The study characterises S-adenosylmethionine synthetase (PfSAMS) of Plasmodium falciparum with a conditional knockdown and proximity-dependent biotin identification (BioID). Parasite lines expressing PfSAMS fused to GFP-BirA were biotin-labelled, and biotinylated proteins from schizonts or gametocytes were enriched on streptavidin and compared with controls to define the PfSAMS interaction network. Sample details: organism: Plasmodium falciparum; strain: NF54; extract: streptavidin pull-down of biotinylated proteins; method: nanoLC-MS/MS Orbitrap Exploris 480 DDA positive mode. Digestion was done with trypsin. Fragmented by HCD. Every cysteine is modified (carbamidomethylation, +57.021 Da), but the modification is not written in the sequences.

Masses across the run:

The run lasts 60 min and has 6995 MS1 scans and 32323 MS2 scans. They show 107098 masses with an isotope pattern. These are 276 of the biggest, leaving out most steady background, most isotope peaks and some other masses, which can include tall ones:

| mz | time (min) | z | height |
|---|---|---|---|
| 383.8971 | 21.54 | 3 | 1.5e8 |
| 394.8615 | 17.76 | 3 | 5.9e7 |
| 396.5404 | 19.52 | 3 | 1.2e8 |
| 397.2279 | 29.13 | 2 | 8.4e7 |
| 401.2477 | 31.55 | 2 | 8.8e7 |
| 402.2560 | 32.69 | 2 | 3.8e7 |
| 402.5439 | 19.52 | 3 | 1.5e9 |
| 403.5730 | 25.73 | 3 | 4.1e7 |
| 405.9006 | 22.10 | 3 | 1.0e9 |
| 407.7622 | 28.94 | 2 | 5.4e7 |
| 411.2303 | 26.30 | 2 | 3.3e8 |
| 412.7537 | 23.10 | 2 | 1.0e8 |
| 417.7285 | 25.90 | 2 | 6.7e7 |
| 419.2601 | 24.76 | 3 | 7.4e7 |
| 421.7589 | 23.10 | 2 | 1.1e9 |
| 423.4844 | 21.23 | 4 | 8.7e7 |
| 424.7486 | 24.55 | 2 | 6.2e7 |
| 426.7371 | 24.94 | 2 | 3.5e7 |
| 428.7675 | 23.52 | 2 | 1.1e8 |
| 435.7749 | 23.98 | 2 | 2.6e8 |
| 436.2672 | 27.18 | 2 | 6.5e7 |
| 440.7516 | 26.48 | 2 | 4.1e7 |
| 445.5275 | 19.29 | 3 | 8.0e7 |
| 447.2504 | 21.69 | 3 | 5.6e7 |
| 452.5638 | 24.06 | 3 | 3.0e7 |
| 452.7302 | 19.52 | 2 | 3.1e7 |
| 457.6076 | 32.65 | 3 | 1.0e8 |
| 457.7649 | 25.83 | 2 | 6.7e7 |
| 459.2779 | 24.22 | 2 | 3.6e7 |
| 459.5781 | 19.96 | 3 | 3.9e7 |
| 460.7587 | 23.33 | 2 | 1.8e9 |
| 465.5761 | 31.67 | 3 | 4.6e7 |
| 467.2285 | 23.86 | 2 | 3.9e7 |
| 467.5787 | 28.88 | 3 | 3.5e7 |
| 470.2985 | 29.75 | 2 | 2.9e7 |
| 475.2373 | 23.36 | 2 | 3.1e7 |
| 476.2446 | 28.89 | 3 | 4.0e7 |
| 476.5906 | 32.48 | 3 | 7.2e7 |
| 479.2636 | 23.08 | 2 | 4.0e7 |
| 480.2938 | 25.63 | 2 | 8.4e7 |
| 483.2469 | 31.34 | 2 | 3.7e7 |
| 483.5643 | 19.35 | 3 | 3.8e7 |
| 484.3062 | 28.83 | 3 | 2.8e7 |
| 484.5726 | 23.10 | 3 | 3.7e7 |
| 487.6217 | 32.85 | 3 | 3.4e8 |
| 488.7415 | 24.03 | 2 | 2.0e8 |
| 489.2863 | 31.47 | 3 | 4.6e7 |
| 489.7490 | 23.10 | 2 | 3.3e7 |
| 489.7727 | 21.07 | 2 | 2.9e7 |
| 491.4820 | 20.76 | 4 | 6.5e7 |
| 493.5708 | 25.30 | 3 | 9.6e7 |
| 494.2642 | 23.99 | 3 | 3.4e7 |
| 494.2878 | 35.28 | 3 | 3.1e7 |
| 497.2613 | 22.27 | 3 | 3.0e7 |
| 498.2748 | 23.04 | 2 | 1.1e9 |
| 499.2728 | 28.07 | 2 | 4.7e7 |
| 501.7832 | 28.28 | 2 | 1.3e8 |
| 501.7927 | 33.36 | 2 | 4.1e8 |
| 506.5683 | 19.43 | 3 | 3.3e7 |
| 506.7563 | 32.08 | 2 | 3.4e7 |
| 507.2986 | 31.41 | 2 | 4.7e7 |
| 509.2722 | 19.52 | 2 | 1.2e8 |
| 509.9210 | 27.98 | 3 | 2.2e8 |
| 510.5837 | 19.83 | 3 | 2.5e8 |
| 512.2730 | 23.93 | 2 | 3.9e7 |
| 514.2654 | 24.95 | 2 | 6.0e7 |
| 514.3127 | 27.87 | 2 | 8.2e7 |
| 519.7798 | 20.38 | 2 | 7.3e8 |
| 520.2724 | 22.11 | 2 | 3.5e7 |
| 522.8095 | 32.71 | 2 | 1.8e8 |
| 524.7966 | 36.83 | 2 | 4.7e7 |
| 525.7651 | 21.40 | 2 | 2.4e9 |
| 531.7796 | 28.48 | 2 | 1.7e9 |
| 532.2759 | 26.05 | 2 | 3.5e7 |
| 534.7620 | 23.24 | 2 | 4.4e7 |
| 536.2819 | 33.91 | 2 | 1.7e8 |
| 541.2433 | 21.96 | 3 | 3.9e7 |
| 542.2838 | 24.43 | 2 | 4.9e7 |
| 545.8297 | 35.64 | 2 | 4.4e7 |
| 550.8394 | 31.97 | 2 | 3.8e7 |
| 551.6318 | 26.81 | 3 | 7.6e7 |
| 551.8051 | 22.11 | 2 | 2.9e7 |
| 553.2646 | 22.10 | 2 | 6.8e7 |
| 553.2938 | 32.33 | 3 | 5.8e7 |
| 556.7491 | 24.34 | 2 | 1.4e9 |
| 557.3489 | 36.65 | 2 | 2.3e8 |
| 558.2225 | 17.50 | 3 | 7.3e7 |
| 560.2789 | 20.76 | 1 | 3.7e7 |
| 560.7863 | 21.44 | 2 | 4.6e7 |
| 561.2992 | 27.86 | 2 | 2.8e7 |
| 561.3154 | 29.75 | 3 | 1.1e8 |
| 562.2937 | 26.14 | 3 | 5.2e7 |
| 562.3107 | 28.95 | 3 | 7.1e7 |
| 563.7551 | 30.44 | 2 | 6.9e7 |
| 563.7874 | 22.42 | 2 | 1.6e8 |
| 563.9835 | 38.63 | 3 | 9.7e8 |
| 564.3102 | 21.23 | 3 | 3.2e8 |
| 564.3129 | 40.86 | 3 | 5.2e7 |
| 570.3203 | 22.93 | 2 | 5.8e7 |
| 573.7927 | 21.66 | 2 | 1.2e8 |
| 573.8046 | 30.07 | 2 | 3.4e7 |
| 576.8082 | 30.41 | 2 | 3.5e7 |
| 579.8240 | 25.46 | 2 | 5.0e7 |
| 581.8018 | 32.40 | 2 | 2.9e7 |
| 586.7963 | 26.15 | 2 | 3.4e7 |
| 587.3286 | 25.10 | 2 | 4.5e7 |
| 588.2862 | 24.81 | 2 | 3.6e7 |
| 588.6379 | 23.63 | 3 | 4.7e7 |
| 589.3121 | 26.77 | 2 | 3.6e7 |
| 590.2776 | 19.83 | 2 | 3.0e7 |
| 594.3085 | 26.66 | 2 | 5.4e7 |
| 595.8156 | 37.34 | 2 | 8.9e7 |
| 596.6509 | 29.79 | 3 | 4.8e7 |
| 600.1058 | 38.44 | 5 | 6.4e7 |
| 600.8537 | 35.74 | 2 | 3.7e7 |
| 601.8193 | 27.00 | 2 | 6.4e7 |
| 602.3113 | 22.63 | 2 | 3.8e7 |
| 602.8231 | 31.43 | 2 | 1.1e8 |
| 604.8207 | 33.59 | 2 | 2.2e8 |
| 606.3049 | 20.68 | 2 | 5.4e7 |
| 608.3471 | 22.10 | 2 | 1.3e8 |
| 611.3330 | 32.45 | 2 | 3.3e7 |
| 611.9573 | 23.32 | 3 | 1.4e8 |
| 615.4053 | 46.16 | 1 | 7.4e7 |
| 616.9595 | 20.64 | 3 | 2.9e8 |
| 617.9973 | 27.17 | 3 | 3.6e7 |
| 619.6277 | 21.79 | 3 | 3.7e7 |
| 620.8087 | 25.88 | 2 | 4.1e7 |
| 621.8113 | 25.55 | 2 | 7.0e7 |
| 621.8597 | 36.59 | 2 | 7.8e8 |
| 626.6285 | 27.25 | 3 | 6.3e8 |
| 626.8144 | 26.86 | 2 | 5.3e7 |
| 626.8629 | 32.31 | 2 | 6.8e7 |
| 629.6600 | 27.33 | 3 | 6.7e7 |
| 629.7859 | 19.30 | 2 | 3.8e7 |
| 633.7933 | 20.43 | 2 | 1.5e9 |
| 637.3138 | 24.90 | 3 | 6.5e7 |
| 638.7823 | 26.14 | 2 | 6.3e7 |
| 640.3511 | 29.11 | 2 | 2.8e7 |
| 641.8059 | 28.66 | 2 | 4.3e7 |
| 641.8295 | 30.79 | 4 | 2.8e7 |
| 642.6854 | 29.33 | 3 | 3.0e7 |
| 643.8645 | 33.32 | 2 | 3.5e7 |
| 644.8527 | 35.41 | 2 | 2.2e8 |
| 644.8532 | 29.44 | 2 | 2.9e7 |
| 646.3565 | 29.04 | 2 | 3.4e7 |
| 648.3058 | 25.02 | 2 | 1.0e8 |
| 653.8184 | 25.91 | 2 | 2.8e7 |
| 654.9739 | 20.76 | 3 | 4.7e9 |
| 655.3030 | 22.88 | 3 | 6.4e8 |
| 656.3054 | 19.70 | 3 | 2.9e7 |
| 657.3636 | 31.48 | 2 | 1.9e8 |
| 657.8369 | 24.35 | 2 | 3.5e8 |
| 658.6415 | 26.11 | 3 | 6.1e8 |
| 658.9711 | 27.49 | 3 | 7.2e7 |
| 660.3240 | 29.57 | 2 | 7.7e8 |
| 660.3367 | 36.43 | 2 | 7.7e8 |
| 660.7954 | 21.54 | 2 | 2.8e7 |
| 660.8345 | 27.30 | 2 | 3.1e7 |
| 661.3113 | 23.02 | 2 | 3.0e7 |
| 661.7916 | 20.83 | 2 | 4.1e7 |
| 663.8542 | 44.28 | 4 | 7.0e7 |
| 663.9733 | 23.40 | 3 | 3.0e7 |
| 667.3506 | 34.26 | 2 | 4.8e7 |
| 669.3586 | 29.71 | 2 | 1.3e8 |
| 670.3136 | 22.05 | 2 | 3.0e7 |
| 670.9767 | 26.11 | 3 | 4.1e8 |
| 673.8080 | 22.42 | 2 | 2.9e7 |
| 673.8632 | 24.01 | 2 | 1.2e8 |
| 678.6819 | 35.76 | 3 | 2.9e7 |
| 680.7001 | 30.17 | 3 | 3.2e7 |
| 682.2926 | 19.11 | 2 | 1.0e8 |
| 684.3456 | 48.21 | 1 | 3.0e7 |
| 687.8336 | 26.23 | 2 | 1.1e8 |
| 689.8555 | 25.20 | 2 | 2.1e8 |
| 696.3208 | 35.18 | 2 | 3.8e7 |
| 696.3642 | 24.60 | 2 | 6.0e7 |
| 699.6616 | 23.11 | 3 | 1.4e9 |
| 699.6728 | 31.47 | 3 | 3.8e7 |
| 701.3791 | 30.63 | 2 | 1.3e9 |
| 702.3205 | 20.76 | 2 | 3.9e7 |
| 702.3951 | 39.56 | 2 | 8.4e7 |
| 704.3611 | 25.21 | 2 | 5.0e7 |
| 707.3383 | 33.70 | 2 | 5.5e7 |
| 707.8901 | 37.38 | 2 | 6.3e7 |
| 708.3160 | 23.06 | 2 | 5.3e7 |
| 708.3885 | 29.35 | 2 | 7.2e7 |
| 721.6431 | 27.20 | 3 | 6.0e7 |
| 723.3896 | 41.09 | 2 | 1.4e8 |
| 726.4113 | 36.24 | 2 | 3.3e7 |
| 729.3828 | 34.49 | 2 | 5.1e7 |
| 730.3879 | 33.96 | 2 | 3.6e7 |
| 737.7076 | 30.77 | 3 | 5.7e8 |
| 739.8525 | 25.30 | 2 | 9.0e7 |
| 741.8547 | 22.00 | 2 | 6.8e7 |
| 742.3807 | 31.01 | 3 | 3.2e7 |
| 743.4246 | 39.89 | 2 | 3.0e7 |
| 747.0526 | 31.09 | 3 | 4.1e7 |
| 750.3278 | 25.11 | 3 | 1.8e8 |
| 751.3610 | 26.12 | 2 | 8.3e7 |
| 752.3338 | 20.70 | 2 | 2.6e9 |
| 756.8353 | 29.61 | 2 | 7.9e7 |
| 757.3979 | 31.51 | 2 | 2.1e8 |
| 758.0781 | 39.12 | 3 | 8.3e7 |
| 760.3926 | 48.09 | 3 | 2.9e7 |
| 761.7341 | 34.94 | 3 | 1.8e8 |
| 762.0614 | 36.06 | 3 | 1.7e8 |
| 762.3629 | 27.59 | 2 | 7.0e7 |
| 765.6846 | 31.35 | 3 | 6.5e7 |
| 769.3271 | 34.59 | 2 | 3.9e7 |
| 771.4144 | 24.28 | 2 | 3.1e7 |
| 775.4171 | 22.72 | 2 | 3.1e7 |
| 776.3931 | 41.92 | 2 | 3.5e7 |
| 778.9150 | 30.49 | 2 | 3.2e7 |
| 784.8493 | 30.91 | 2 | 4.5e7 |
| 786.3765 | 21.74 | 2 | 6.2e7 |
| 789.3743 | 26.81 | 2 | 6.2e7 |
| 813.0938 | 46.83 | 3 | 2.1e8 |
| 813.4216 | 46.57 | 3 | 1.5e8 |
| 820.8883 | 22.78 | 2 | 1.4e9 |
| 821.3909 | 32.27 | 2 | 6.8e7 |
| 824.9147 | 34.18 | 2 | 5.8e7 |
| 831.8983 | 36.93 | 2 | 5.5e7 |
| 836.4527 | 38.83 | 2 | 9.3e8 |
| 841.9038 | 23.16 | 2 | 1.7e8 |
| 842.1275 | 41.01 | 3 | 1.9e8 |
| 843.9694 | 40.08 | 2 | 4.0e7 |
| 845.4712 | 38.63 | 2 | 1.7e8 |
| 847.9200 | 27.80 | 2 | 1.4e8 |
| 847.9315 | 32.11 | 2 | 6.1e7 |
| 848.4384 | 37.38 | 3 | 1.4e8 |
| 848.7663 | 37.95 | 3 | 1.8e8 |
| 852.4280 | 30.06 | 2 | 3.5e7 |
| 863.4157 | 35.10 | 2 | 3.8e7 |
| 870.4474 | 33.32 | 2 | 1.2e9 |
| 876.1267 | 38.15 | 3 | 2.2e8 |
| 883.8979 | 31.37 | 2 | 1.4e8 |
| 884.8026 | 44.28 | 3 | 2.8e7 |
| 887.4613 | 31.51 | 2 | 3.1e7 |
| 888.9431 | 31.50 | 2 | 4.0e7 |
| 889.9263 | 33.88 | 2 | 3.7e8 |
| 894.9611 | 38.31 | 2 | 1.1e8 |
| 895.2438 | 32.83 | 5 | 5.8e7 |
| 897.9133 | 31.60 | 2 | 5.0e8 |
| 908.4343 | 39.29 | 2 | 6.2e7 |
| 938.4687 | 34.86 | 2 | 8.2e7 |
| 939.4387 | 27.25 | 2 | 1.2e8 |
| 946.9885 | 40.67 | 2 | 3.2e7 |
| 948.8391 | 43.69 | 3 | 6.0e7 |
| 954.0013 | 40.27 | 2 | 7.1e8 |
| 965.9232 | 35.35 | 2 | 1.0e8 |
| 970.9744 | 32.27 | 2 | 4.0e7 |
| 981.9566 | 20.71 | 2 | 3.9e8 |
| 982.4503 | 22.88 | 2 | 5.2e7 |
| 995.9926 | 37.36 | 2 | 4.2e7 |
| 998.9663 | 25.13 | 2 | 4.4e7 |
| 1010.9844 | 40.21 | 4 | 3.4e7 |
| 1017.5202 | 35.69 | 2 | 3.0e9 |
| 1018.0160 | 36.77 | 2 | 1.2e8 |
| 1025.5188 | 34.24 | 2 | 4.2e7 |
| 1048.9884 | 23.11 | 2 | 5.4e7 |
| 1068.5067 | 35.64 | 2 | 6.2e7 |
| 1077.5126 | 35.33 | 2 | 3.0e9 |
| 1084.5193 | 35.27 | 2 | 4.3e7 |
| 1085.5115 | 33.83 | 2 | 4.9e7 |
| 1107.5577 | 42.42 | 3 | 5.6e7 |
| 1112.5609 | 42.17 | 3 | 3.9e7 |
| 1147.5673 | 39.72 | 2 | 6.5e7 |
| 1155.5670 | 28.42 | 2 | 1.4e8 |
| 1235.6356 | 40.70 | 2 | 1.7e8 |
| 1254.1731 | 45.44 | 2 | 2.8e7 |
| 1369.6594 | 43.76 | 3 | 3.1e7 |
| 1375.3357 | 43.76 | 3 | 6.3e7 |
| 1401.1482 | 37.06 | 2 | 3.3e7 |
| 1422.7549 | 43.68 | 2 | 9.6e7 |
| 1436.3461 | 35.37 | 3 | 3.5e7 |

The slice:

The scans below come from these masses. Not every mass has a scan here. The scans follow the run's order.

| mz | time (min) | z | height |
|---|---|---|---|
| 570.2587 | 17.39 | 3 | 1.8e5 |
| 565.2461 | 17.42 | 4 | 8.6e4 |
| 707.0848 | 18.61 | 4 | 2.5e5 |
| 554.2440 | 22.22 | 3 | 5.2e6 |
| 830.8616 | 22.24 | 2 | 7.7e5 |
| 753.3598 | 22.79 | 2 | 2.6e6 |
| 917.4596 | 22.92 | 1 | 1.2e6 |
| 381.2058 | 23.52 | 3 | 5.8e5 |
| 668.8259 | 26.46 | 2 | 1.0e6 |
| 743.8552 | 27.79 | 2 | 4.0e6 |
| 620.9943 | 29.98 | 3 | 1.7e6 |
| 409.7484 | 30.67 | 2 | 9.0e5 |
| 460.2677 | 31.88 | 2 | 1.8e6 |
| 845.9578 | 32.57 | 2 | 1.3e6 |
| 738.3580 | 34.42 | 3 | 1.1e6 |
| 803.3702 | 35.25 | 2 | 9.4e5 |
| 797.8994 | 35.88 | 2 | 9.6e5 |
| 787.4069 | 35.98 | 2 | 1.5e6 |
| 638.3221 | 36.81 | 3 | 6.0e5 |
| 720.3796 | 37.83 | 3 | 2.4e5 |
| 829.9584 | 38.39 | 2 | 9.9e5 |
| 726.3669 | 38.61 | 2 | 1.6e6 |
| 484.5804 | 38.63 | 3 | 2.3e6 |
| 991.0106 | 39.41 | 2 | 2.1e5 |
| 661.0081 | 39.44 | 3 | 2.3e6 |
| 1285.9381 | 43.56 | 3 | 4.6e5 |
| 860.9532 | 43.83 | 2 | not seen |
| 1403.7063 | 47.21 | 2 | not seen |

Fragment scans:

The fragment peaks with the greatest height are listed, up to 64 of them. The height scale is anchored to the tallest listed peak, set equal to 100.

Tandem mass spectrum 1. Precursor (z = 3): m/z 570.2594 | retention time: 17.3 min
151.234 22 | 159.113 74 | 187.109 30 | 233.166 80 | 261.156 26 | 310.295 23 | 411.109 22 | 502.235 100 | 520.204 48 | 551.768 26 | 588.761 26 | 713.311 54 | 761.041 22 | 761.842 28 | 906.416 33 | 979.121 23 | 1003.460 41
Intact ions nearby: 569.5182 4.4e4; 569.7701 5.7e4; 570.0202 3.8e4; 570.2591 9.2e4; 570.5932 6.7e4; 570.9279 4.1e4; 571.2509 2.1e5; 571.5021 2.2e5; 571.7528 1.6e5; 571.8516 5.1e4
Possible sequences:
  SVPGSYDPNDKENMR (0.90)
Peak annotations: 159.113 a2 | 187.109 b2 | 502.235 y8^2 | 520.204 int(PGSYD) | 713.311 y12^2 | 761.842 y13^2 | 906.416 y7 | 1003.460 y8

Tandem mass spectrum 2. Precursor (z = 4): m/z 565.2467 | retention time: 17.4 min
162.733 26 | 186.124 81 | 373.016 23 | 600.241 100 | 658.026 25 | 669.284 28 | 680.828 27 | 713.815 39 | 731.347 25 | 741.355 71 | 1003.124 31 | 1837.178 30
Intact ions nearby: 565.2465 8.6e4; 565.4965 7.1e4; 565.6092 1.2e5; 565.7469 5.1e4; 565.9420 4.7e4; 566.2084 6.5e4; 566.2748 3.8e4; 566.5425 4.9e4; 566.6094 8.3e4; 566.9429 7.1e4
Possible sequences:
  RPDNADYHDDLNPENEDTK (0.60)
  none of these (0.40)
Peak annotations: 600.241 b10^2 | 669.284 b6 | 713.815 b12^2

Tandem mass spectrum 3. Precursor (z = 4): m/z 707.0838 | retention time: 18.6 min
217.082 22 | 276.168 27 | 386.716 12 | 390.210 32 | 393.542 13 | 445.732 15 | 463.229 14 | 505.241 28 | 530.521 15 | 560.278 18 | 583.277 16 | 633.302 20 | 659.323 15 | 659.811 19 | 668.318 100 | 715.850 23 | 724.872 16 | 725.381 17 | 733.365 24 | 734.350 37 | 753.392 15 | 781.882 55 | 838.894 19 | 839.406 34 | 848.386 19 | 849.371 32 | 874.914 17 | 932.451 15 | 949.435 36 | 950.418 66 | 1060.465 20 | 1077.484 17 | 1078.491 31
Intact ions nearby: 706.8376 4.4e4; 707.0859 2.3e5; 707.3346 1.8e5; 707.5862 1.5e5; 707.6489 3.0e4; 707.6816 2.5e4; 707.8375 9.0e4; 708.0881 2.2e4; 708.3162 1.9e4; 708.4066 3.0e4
Possible sequences: unknown

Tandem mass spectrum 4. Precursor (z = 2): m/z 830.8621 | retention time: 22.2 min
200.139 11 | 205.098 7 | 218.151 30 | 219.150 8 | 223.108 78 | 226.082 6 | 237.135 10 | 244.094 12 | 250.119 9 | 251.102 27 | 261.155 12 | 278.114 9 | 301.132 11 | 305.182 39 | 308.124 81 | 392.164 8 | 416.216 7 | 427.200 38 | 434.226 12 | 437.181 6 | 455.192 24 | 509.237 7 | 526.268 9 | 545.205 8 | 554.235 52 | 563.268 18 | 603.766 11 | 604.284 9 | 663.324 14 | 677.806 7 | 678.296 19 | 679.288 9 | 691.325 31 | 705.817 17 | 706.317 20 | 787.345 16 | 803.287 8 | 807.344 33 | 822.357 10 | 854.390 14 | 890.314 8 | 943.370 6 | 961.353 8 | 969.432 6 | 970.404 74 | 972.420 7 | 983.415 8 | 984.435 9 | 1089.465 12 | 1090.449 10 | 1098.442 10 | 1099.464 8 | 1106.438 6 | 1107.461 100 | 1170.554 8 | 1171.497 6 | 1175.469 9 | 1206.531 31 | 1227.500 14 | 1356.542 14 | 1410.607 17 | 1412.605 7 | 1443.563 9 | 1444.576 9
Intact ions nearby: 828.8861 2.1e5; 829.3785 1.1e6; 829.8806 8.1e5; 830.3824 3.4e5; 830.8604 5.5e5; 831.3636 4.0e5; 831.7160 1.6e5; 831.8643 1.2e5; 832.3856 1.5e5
Possible sequences:
  SYGFVHYEDEESAK (0.99)
Peak annotations: 200.139 y2-18 | 205.098 int(GF) | 218.151 y2 | 223.108 a2 | 237.135 int(VH) | 251.102 b2 | 301.132 int(HY) | 305.182 y3 | 308.124 b3 | 416.216 y4-18 | 427.200 a4 | 434.226 y4 | 437.181 b4-18 | 455.192 b4 | 554.235 y9^2 | 563.268 y5 | 603.766 y10^2 | 663.324 a6 | 678.296 y6 | 691.325 b6 | 705.817 y12^2 | 706.317 y12^2 isotope | 787.345 y13^2 | 807.344 y7 | 822.357 parent-17^2 | 854.390 b7 | 970.404 y8 | 983.415 b8 | 1089.465 y9-18 | 1090.449 y9-17 | 1098.442 b9 | 1107.461 y9 | 1206.531 y10 | 1227.500 b10 | 1356.542 b11 | 1410.607 y12 | 1443.563 b12 | 1444.576 b12 isotope

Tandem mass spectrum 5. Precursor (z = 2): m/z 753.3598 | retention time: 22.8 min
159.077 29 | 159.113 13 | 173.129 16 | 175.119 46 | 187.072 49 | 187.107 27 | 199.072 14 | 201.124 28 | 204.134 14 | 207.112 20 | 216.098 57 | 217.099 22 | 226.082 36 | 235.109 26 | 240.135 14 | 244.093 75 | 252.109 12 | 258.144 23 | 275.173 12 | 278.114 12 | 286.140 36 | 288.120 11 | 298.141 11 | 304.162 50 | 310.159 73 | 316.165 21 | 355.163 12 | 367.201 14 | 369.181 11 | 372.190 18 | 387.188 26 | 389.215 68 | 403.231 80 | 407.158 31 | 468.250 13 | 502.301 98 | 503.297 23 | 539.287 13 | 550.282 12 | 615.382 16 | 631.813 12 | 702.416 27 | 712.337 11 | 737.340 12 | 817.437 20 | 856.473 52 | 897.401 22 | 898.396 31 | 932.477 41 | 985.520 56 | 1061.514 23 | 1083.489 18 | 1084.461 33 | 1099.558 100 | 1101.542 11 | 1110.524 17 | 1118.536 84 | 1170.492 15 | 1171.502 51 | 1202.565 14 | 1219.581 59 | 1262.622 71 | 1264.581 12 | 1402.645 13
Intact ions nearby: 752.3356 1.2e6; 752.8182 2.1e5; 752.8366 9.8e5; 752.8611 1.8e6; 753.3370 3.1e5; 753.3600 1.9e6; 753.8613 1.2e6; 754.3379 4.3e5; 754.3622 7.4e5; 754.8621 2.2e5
Possible sequences:
  NEYNEK(bio)VVER (0.90)
Peak annotations: 175.119 y1 | 216.098 a2 | 217.099 a2 isotope | 226.082 b2-18 | 244.093 b2 | 304.162 y2 | 403.231 y3 | 407.158 b3 | 502.301 y4 | 550.282 y7^2 | 631.813 y8^2 | 856.473 y5 | 985.520 y6 | 1099.558 y7 | 1202.565 b8 | 1262.622 y8
Probably mixed in: ADVTGEDDSLLNQK, 2+, precursor 752.86. Ions: 187.072 b2 | 275.173 y2 | 286.140 b3 | 387.188 b4 | 389.215 y3 | 615.382 y5 | 702.416 y6 | 1061.514 y9 | 1118.536 y10 | 1219.581 y11

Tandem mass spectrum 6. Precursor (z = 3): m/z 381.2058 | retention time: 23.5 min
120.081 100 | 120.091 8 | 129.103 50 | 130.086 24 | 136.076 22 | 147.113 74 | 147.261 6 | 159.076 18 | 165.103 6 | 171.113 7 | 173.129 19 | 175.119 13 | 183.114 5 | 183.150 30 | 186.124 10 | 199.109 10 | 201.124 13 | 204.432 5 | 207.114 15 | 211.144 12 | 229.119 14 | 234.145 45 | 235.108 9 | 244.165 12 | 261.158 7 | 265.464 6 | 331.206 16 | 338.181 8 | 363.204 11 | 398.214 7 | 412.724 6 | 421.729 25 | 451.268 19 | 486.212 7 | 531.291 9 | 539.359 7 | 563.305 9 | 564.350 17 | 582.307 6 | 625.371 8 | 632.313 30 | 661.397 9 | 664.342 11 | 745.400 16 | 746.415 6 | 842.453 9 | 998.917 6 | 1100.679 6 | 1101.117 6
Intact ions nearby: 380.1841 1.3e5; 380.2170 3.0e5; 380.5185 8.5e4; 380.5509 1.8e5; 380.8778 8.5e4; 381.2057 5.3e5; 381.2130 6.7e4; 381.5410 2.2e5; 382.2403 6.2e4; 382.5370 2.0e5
Possible sequences:
  IDAPLSFHNK (0.99)
Peak annotations: 120.081 F immonium | 129.103 y1-18 | 130.086 y1-17 | 147.113 y1 | 183.150 int(PL-28) | 201.124 a2 | 207.114 int(SF-28) | 211.144 int(PL) | 229.119 b2 | 235.108 int(SF) | 261.158 y2 | 398.214 y3 | 412.724 y7-18^2 | 421.729 y7^2 | 486.212 int(SFHN) | 582.307 int(PLSFH) | 632.313 y5 | 745.400 y6 | 842.453 y7

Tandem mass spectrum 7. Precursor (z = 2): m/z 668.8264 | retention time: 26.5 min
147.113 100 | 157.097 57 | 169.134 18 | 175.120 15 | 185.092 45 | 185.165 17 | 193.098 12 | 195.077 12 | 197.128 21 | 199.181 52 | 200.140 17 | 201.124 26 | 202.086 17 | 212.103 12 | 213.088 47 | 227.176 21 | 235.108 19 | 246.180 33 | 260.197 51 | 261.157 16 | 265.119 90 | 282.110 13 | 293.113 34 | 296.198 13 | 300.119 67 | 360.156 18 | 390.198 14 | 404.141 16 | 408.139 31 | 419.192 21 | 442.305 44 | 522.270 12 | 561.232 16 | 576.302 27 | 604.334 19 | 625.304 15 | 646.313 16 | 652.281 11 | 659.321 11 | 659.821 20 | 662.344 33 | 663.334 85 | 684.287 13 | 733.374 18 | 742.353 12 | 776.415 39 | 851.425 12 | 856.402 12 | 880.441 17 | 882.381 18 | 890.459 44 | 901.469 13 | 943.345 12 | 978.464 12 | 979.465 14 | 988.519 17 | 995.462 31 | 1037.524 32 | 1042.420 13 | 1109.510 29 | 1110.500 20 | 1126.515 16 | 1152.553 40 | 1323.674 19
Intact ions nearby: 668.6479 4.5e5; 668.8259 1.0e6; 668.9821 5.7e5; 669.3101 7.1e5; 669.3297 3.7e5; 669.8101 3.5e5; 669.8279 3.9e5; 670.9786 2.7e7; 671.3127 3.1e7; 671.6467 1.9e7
Possible sequences:
  SPDFNISSNDLK (0.99)
Peak annotations: 147.113 y1 | 157.097 a2 | 185.092 b2 | 260.197 y2 | 282.110 b3-18 | 300.119 b3 | 360.156 int(PDF) | 404.141 int(SSND) | 561.232 b5 | 576.302 y5 | 625.304 y11^2 | 659.821 parent-18^2 | 663.334 y6 | 776.415 y7 | 890.459 y8 | 1037.524 y9 | 1152.553 y10
Probably mixed in: NPMDFETIENK, 2+, precursor 669.31. Ions: 212.103 b2 | 261.157 y2 | 390.198 y3 | 604.334 y5 | 733.374 y6 | 880.441 y7 | 1126.515 y9

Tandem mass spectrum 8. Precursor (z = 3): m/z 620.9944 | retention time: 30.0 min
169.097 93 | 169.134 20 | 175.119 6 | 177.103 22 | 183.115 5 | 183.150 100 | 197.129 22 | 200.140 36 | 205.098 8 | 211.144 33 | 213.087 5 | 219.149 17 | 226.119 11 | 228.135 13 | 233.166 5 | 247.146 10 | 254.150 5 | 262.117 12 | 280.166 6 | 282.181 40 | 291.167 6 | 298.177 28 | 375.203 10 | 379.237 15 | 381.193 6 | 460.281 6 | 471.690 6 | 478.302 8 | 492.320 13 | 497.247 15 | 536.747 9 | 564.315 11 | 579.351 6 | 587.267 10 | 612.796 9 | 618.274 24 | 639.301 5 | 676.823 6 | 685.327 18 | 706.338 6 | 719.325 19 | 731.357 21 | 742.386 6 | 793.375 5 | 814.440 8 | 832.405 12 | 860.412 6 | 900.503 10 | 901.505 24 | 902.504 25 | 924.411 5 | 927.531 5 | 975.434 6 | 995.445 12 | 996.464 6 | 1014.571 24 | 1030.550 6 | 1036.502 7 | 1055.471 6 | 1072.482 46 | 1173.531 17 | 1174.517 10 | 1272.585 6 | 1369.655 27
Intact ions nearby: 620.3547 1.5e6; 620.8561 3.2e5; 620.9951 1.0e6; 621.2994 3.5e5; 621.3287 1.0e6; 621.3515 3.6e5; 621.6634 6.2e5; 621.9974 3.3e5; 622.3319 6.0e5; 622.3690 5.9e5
Possible sequences:
  PIPALPVTPDEPHHNNI (0.98)
Peak annotations: 183.150 a2 | 211.144 b2 | 228.135 y2-18 | 280.166 int(PVT-18) | 282.181 int(IPA) | 298.177 int(PVT) | 379.237 b4 | 478.302 int(PALPV) | 492.320 b5 | 497.247 y4 | 536.747 y9^2 | 579.351 int(PALPVT) | 587.267 y10^2 | 639.301 int(PVTPDE) | 676.823 y12-17^2 | 685.327 y12^2 | 731.357 y6 | 742.386 b14-18^2 | 860.412 y7 | 975.434 y8 | 1055.471 y9-17 | 1072.482 y9 | 1173.531 y10 | 1272.585 y11 | 1369.655 y12

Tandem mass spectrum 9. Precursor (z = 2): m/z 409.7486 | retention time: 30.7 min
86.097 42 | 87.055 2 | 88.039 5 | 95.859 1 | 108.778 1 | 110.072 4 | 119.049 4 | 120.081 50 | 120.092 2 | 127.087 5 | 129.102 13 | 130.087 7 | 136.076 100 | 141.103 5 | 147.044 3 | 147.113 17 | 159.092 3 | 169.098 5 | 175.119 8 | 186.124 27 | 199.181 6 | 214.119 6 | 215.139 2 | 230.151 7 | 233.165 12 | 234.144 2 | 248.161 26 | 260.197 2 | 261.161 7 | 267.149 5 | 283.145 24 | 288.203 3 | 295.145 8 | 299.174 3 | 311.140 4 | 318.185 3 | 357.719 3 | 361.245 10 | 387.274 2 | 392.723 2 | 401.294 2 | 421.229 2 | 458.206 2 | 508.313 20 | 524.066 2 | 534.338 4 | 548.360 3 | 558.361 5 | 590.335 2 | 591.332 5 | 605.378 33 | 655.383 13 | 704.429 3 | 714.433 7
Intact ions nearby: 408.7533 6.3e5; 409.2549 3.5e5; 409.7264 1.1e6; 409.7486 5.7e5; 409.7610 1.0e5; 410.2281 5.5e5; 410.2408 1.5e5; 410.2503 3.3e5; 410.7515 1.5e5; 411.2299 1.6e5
Possible sequences:
  NVGFLLR (0.95)
Peak annotations: 86.097 L/I immonium | 87.055 a1 | 120.081 F immonium | 175.119 y1 | 186.124 a2 | 214.119 b2 | 288.203 y2 | 548.360 y4 | 605.378 y5

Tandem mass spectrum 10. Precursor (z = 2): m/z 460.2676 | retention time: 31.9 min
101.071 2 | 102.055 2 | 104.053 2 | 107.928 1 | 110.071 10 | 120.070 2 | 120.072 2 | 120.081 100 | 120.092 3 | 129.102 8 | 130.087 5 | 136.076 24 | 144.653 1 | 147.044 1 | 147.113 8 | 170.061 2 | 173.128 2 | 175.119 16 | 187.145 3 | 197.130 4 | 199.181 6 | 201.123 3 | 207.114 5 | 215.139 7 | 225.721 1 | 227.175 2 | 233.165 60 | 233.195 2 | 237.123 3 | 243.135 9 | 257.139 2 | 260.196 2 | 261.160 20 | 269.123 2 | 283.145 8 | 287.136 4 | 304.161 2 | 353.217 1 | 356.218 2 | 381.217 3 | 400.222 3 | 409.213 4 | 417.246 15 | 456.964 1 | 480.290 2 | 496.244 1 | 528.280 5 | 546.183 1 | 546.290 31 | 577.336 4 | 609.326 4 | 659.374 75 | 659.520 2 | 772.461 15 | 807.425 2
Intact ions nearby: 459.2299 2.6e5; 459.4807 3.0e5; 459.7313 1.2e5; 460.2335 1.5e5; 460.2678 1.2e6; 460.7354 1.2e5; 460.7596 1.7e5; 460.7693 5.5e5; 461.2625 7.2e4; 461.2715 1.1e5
Possible sequences:
  FLIEIER (0.99)
Peak annotations: 102.055 E immonium | 120.081 F immonium | 175.119 y1 | 199.181 int(LI-28) | 215.139 int(IE-28) | 227.175 int(LI) | 233.165 a2 | 243.135 int(IE) | 261.160 b2 | 287.136 y2-17 | 304.161 y2 | 356.218 int(LIE) | 400.222 y3-17 | 417.246 y3 | 528.280 y4-18 | 546.290 y4 | 659.374 y5 | 772.461 y6

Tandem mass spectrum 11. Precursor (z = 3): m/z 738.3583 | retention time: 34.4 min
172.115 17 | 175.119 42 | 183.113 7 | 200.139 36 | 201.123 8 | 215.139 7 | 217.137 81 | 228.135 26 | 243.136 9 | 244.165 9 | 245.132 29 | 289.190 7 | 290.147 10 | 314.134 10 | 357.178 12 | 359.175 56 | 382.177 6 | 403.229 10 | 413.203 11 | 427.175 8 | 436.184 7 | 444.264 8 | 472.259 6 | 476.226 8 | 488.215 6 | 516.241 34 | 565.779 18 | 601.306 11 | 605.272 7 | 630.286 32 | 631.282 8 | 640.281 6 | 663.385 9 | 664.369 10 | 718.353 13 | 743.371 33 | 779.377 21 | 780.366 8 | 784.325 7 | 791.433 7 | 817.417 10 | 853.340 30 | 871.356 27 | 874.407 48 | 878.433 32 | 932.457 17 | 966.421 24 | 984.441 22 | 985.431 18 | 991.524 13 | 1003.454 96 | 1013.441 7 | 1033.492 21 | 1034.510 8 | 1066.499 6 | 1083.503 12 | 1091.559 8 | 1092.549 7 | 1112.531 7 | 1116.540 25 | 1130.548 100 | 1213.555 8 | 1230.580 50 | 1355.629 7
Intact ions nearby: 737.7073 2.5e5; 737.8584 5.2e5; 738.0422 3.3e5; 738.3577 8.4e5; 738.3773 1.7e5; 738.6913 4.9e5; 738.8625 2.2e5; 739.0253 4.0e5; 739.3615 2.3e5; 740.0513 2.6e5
Possible sequences:
  ASHENTSGSLVPTDVLEWDR (0.99)
Peak annotations: 175.119 y1 | 290.147 y2 | 314.134 int(PTD) | 413.203 int(VPTD) | 427.175 b9-18^2 | 436.184 b9^2 | 476.226 y3 | 565.779 y9^2 | 605.272 y4 | 640.281 b6 | 718.353 y5 | 784.325 b8 | 817.417 y6 | 853.340 b9-18 | 871.356 b9 | 932.457 y7 | 966.421 b10-18 | 984.441 b10 | 1033.492 y8 | 1066.499 b11-17 | 1083.503 b11 | 1112.531 y9-18 | 1130.548 y9

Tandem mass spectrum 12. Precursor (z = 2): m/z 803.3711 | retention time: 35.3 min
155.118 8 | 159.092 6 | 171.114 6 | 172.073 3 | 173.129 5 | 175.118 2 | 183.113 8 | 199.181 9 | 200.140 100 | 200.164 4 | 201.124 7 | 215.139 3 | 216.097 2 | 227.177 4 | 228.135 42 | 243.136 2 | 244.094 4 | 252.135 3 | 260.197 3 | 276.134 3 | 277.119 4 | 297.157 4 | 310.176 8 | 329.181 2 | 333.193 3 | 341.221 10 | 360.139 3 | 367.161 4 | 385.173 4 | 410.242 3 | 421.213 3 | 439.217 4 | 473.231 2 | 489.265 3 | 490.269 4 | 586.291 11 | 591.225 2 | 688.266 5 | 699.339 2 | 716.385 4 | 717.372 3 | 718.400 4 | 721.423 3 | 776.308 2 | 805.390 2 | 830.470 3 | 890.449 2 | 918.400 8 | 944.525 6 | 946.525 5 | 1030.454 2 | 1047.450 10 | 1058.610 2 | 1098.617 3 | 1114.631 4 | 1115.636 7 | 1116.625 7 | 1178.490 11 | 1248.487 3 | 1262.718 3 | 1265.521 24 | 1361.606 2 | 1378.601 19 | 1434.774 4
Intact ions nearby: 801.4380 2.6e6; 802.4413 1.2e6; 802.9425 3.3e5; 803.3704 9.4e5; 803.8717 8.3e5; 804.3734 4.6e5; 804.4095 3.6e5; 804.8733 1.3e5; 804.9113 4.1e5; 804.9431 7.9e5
Possible sequences:
  NILSMENSMFEYK (0.99)
Peak annotations: 173.129 int(LS-28) | 183.113 int(LS-18) | 199.181 int(IL-28) | 200.140 a2 | 201.124 int(LS) | 216.097 int(EN-28) | 227.177 int(IL) | 228.135 b2 | 244.094 int(EN) | 277.119 int(FE) | 310.176 y2 | 341.221 b3 | 410.242 b4-18 | 421.213 y3-18 | 439.217 y3 | 586.291 y4 | 918.400 y7 | 1047.450 y8 | 1178.490 y9 | 1248.487 y10-17 | 1265.521 y10 | 1378.601 y11

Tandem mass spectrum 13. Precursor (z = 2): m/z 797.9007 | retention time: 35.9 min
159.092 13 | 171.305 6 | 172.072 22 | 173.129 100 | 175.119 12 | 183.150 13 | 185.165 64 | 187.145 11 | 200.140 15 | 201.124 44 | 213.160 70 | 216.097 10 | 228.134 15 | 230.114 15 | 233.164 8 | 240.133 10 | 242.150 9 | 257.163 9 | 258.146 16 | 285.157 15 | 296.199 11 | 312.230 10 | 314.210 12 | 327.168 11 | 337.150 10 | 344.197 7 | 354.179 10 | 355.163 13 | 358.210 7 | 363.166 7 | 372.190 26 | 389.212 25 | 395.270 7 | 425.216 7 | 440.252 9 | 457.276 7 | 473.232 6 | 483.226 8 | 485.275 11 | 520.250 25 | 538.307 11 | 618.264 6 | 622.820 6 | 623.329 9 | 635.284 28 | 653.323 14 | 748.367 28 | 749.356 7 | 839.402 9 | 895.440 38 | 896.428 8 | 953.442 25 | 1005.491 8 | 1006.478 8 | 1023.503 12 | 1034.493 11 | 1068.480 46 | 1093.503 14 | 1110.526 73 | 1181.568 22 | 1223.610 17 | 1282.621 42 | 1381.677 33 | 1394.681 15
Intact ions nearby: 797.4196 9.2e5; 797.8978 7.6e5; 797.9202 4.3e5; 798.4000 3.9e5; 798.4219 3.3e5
Possible sequences:
  SIGNISQFLDMNQK (0.99)
Peak annotations: 172.072 int(GN) | 173.129 a2 | 200.140 int(NI-28) | 201.124 b2 | 216.097 int(SQ) | 228.134 int(NI) | 240.133 b3-18 | 257.163 y2-18 | 258.146 b3 | 285.157 int(IGN) | 344.197 a4 | 354.179 b4-18 | 355.163 b4-17 | 363.166 int(SQF) | 372.190 b4 | 389.212 y3 | 457.276 a5 | 485.275 b5 | 520.250 y4 | 618.264 y5-17 | 635.284 y5 | 748.367 y6 | 895.440 y7 | 1005.491 y8-18 | 1006.478 y8-17 | 1023.503 y8 | 1093.503 y9-17 | 1110.526 y9 | 1223.610 y10 | 1394.681 y12
Probably mixed in: VIVTIDNWDIYSR, 2+, precursor 797.42. Ions: 175.119 y1 | 213.160 b2 | 312.230 b3 | 425.216 y3 | 839.402 y6 | 1068.480 y8 | 1181.568 y9 | 1381.677 y11

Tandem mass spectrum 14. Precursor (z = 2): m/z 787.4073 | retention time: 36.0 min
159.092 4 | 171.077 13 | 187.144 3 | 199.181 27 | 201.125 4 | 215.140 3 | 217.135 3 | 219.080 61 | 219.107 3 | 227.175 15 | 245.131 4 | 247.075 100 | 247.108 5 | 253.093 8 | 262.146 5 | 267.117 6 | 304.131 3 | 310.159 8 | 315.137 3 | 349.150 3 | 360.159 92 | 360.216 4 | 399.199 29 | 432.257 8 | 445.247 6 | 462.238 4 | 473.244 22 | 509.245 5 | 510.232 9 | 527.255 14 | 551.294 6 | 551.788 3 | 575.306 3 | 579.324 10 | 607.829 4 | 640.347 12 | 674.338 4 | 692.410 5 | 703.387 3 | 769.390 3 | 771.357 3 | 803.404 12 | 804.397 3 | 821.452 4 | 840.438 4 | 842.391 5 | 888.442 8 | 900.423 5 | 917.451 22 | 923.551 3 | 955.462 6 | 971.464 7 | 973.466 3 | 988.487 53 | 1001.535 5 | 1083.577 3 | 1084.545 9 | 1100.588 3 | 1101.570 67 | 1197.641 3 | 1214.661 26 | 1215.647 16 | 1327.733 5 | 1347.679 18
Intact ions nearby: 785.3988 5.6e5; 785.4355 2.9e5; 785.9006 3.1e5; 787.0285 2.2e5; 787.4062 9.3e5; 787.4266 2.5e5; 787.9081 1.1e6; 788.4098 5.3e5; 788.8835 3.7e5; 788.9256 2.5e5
Possible sequences:
  DMLILANYLQHDK (0.99)
Peak annotations: 199.181 int(LI-28) | 219.080 a2 | 227.175 int(LI) | 245.131 int(ML) | 247.075 b2 | 253.093 int(HD) | 349.150 int(ANY) | 360.159 b3 | 399.199 y3 | 445.247 a4 | 462.238 int(LANY) | 473.244 b4 | 509.245 y4-18 | 510.232 y4-17 | 527.255 y4 | 551.294 y9^2 | 607.829 y10^2 | 640.347 y5 | 803.404 y6 | 900.423 y7-17 | 917.451 y7 | 971.464 y8-17 | 988.487 y8 | 1084.545 y9-17 | 1101.570 y9 | 1197.641 y10-17 | 1214.661 y10 | 1327.733 y11

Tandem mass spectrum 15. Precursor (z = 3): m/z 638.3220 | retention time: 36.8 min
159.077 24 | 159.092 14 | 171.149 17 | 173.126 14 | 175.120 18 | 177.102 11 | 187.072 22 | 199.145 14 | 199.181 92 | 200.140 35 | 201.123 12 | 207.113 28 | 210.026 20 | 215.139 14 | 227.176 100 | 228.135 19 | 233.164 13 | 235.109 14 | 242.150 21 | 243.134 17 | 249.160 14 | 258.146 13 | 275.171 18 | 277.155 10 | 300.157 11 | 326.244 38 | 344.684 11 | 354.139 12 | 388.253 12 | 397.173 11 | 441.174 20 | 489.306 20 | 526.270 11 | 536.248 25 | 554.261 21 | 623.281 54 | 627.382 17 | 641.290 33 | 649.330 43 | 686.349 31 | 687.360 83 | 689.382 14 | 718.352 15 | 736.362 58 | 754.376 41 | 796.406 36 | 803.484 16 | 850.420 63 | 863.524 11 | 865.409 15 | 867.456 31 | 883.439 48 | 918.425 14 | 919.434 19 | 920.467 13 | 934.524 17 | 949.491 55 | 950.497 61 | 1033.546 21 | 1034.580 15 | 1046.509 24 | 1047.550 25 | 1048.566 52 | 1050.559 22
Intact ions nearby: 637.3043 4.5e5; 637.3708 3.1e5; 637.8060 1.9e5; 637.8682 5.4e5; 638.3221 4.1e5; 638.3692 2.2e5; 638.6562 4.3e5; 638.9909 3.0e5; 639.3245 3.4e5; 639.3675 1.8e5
Possible sequences:
  DTHSISLLYSFCTLQK (0.99)
Peak annotations: 258.146 y2-17 | 275.171 y2 | 354.139 b3 | 388.253 y3 | 441.174 b4 | 489.306 y4 | 536.248 b5-18 | 554.261 b5 | 623.281 b6-18 | 641.290 b6 | 649.330 y5 | 736.362 b7-18 | 754.376 b7 | 796.406 y6 | 865.409 y7-18 | 867.456 b8 | 883.439 y7 | 1046.509 y8

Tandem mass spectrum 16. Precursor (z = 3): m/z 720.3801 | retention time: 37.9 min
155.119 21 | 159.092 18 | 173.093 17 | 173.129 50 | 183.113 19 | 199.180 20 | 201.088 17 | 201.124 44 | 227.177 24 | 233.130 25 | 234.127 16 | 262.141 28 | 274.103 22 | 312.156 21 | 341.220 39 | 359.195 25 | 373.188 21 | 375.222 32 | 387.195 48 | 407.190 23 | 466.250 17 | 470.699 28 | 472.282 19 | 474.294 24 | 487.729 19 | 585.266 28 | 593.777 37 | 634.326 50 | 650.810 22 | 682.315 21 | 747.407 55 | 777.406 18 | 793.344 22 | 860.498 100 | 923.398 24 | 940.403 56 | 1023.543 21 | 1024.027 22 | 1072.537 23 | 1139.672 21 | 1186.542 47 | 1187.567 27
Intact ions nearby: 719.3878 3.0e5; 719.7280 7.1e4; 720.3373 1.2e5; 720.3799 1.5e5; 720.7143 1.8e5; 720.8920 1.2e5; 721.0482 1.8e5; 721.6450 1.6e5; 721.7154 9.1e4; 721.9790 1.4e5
Possible sequences:
  ISENTHLYNNILLCVIDK (0.99)
Peak annotations: 173.129 a2 | 183.113 b2-18 | 199.180 int(IL-28) | 201.124 b2 | 227.177 int(IL) | 262.141 y2 | 312.156 b3-18 | 341.220 int(NIL) | 373.188 int(LCV) | 375.222 y3 | 474.294 y4 | 585.266 b10-17^2 | 593.777 b10^2 | 634.326 y5 | 682.315 b6 | 747.407 y6 | 860.498 y7 | 1186.542 b10

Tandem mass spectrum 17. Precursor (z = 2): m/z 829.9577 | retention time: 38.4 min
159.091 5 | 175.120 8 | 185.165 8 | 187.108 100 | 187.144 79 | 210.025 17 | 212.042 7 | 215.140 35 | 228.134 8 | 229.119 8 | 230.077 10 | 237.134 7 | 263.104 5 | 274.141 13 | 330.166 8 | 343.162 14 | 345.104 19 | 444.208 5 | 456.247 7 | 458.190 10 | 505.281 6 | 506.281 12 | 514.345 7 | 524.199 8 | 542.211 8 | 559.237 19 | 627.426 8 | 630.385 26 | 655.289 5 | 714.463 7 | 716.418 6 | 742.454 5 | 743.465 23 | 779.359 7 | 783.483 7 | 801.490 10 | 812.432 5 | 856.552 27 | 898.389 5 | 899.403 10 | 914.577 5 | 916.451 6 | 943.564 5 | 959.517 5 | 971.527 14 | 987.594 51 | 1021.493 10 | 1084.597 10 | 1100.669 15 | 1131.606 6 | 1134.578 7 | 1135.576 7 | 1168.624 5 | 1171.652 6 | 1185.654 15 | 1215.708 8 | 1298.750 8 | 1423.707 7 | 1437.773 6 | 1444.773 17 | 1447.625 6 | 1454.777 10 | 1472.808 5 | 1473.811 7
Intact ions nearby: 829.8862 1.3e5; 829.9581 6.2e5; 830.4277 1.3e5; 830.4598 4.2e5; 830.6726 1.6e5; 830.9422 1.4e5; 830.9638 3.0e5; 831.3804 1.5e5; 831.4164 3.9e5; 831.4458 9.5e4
Possible sequences: no reliable match

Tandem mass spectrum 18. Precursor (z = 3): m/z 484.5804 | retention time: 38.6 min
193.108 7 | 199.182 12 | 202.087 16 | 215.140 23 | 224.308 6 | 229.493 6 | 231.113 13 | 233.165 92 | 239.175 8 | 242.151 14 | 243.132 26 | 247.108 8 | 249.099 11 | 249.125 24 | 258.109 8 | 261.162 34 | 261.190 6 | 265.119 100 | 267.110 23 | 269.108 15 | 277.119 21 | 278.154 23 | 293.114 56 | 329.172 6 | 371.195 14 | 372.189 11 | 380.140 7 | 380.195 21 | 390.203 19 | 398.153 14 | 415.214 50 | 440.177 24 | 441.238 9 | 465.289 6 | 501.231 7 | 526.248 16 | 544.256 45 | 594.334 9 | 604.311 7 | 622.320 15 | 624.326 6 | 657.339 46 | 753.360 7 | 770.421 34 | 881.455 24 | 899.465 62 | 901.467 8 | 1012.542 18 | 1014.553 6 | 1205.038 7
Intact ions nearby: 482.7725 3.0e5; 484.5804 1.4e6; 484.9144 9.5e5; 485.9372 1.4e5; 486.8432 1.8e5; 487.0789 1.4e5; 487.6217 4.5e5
Possible sequences:
  YEFIELIEHMK (0.99)
Peak annotations: 215.140 int(IE-28) | 233.165 int(FI-28) | 243.132 int(IE) | 249.099 int(EH-18) | 249.125 int(EF-28) | 261.162 int(FI) | 265.119 a2 | 267.110 int(EH) | 269.108 int(HM) | 277.119 int(EF) | 278.154 y2 | 293.114 b2 | 329.172 y5^2 | 372.189 int(EFI-18) | 380.195 int(IEH) | 390.203 int(EFI) | 415.214 y3 | 440.177 b3 | 526.248 y4-18 | 544.256 y4 | 657.339 y5 | 770.421 y6 | 881.455 y7-18 | 899.465 y7 | 1012.542 y8

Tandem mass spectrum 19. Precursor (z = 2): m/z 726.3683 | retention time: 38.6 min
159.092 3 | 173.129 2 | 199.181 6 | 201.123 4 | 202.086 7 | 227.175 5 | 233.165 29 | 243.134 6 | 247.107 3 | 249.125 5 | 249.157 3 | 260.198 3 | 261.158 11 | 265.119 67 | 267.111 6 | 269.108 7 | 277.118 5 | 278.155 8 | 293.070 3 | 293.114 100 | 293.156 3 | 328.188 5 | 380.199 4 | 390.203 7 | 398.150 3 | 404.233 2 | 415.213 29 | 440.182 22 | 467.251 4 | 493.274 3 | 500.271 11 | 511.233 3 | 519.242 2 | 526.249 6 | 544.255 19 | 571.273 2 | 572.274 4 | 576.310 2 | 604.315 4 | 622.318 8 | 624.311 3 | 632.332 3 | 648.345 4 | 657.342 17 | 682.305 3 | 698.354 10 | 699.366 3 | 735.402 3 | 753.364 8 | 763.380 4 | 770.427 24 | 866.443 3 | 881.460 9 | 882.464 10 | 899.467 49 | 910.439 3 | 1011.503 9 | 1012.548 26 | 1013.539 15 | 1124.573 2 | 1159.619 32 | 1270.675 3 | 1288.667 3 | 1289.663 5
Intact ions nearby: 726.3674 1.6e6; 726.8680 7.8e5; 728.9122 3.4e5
The same neutral mass as scan 18, at another charge and at about the same time. Shared peaks include scan 18's b3, y2, y3, y4, y5, y6, y7 and y8.
Possible sequences:
  YEFIELIEHMK (0.99)
Peak annotations: 199.181 int(LI-28) | 227.175 int(LI) | 233.165 int(FI-28) | 243.134 int(IE) | 249.125 int(EF-28) | 261.158 int(FI) | 265.119 a2 | 267.111 int(EH) | 269.108 int(HM) | 277.118 int(EF) | 278.155 y2 | 293.114 b2 | 390.203 int(EFI) | 398.150 int(EHM) | 415.213 y3 | 440.182 b3 | 493.274 int(LIEH) | 511.233 int(IEHM) | 519.242 int(EFIE) | 526.249 y4-18 | 544.255 y4 | 657.342 y5 | 682.305 b5 | 770.427 y6 | 881.460 y7-18 | 899.467 y7 | 1012.548 y8 | 1159.619 y9 | 1288.667 y10

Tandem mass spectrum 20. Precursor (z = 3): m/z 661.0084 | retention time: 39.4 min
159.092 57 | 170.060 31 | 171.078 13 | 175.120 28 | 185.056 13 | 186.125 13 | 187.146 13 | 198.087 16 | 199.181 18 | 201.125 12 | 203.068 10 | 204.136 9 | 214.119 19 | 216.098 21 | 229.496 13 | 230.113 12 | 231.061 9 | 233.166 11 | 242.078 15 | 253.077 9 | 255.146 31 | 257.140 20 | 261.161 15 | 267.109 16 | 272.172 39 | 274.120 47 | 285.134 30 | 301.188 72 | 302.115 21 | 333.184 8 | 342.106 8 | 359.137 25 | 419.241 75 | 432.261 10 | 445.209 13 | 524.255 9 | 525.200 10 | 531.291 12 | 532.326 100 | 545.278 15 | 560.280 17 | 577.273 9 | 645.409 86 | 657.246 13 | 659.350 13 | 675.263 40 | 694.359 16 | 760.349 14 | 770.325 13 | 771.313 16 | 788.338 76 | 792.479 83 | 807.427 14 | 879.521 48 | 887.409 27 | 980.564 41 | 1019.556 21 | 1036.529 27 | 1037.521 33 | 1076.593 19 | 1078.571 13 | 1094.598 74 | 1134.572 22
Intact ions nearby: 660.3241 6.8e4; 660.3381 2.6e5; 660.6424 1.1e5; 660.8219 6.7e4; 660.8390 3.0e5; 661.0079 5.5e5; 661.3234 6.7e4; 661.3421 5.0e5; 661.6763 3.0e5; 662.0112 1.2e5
Possible sequences:
  DDDKSNIVNTSFLLFPR (0.99)
Peak annotations: 175.120 y1 | 186.125 int(VN-28) | 198.087 int(NT-18) | 203.068 a2 | 214.119 int(VN) | 216.098 int(NT) | 231.061 b2 | 233.166 int(FL-28) | 255.146 y2-17 | 261.161 int(FL) | 272.172 y2 | 419.241 y3 | 532.326 y4 | 645.409 y5 | 657.246 b6-18 | 675.263 b6 | 760.349 a7 | 770.325 b7-18 | 771.313 b7-17 | 788.338 b7 | 792.479 y6 | 879.521 y7 | 887.409 b8 | 980.564 y8 | 1076.593 y9-18 | 1094.598 y9

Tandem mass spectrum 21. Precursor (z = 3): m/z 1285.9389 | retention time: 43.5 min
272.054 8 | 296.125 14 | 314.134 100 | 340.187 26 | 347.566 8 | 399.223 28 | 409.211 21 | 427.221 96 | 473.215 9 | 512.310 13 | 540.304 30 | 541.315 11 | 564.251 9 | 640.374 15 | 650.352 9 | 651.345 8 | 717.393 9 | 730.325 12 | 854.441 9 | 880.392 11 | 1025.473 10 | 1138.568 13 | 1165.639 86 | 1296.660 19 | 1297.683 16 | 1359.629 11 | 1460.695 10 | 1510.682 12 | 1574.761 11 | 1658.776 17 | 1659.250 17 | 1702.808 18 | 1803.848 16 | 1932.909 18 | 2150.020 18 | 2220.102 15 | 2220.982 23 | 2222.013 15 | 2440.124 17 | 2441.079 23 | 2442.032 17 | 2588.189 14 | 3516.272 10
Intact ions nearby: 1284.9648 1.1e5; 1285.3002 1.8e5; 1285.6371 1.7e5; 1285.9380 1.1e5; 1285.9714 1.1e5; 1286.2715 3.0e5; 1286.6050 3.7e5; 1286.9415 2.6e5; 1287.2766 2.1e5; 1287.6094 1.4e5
Possible sequences:
  SPELIGAGDQGIMFGYATDETENYMPLTHHYATLL (0.90)
Peak annotations: 296.125 b3-18 | 314.134 b3 | 340.187 int(PEL) | 399.223 a4 | 409.211 b4-18 | 427.221 b4 | 473.215 int(HYAT) | 512.310 a5 | 540.304 b5 | 650.352 b7-18 | 717.393 y6 | 854.441 y7 | 1025.473 b11 | 1138.568 b12 | 1165.639 y10 | 1296.660 y11 | 1359.629 y23^2 | 1658.776 y30^2 | 1702.808 y14 | 1803.848 y15 | 1932.909 y16 | 2440.124 y21

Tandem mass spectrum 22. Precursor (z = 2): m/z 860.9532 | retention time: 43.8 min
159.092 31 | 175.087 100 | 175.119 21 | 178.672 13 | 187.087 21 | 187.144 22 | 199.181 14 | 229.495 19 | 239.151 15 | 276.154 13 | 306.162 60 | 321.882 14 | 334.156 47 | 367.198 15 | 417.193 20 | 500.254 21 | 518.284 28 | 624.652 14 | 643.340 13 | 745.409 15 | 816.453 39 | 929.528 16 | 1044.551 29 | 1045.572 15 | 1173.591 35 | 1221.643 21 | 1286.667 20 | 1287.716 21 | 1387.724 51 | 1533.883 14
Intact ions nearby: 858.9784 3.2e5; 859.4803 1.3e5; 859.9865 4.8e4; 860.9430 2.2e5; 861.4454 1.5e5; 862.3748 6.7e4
Possible sequences:
  FWTLEDLANIEIEK (0.90)
Peak annotations: 159.092 W immonium | 276.154 y2 | 306.162 a2 | 334.156 b2 | 417.193 b3-18 | 518.284 y4 | 745.409 y6 | 816.453 y7 | 929.528 y8 | 1044.551 y9 | 1173.591 y10 | 1286.667 y11 | 1387.724 y12

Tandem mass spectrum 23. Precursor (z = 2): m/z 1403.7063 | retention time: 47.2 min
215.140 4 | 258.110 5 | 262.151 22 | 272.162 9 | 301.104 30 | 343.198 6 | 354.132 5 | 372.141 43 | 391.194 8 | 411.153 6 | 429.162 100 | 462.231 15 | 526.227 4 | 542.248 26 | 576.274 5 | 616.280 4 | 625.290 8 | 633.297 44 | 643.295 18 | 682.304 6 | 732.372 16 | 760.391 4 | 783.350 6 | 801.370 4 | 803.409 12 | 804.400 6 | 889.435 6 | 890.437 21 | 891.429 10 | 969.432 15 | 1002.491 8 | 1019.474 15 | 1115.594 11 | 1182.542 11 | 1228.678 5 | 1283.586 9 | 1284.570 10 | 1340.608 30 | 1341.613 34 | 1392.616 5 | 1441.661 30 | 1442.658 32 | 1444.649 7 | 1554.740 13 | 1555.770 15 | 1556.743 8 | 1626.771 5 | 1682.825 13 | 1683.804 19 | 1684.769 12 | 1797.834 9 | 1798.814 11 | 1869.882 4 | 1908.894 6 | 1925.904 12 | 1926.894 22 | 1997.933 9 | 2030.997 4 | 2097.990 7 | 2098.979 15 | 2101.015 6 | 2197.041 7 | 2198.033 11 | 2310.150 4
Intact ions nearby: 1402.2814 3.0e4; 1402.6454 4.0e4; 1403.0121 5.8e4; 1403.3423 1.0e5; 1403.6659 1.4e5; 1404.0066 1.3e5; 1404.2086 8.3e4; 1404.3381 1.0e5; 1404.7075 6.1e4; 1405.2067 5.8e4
Possible sequences:
  ITGMMLEMDNSELLILLENEEQLK (0.90)
Peak annotations: 215.140 b2 | 272.162 b3 | 760.391 y6 | 889.435 y7 | 1002.491 y8 | 1115.594 y9 | 1228.678 y10 | 2030.997 y17

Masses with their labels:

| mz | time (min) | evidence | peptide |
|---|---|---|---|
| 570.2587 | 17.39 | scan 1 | SVPGSYDPNDKENMR |
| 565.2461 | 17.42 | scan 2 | RPDNADYHDDLNPENEDTK (uncertain) |
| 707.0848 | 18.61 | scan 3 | unlabelled |
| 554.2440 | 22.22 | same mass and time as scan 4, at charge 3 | SYGFVHYEDEESAK |
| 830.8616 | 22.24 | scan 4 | SYGFVHYEDEESAK |
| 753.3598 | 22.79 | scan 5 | NEYNEK(bio)VVER |
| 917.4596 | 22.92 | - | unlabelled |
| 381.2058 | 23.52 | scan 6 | IDAPLSFHNK |
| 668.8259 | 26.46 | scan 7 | SPDFNISSNDLK |
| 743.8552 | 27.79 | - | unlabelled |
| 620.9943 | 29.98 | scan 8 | PIPALPVTPDEPHHNNI |
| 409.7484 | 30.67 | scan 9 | NVGFLLR |
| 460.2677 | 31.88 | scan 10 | FLIEIER |
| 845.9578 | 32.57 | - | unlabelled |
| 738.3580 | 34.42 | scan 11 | ASHENTSGSLVPTDVLEWDR |
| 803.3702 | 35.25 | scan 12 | NILSMENSMFEYK |
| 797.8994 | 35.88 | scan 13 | SIGNISQFLDMNQK |
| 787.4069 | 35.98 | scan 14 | DMLILANYLQHDK |
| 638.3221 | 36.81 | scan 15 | DTHSISLLYSFCTLQK |
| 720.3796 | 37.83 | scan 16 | ISENTHLYNNILLCVIDK |
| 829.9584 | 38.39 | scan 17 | unlabelled |
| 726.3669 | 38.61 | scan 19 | YEFIELIEHMK |
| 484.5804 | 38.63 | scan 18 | YEFIELIEHMK |
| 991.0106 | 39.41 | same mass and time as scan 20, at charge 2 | DDDKSNIVNTSFLLFPR |
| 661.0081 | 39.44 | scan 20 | DDDKSNIVNTSFLLFPR |
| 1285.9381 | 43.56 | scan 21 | SPELIGAGDQGIMFGYATDETENYMPLTHHYATLL |
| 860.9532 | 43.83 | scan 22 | FWTLEDLANIEIEK |
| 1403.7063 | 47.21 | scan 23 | ITGMMLEMDNSELLILLENEEQLK |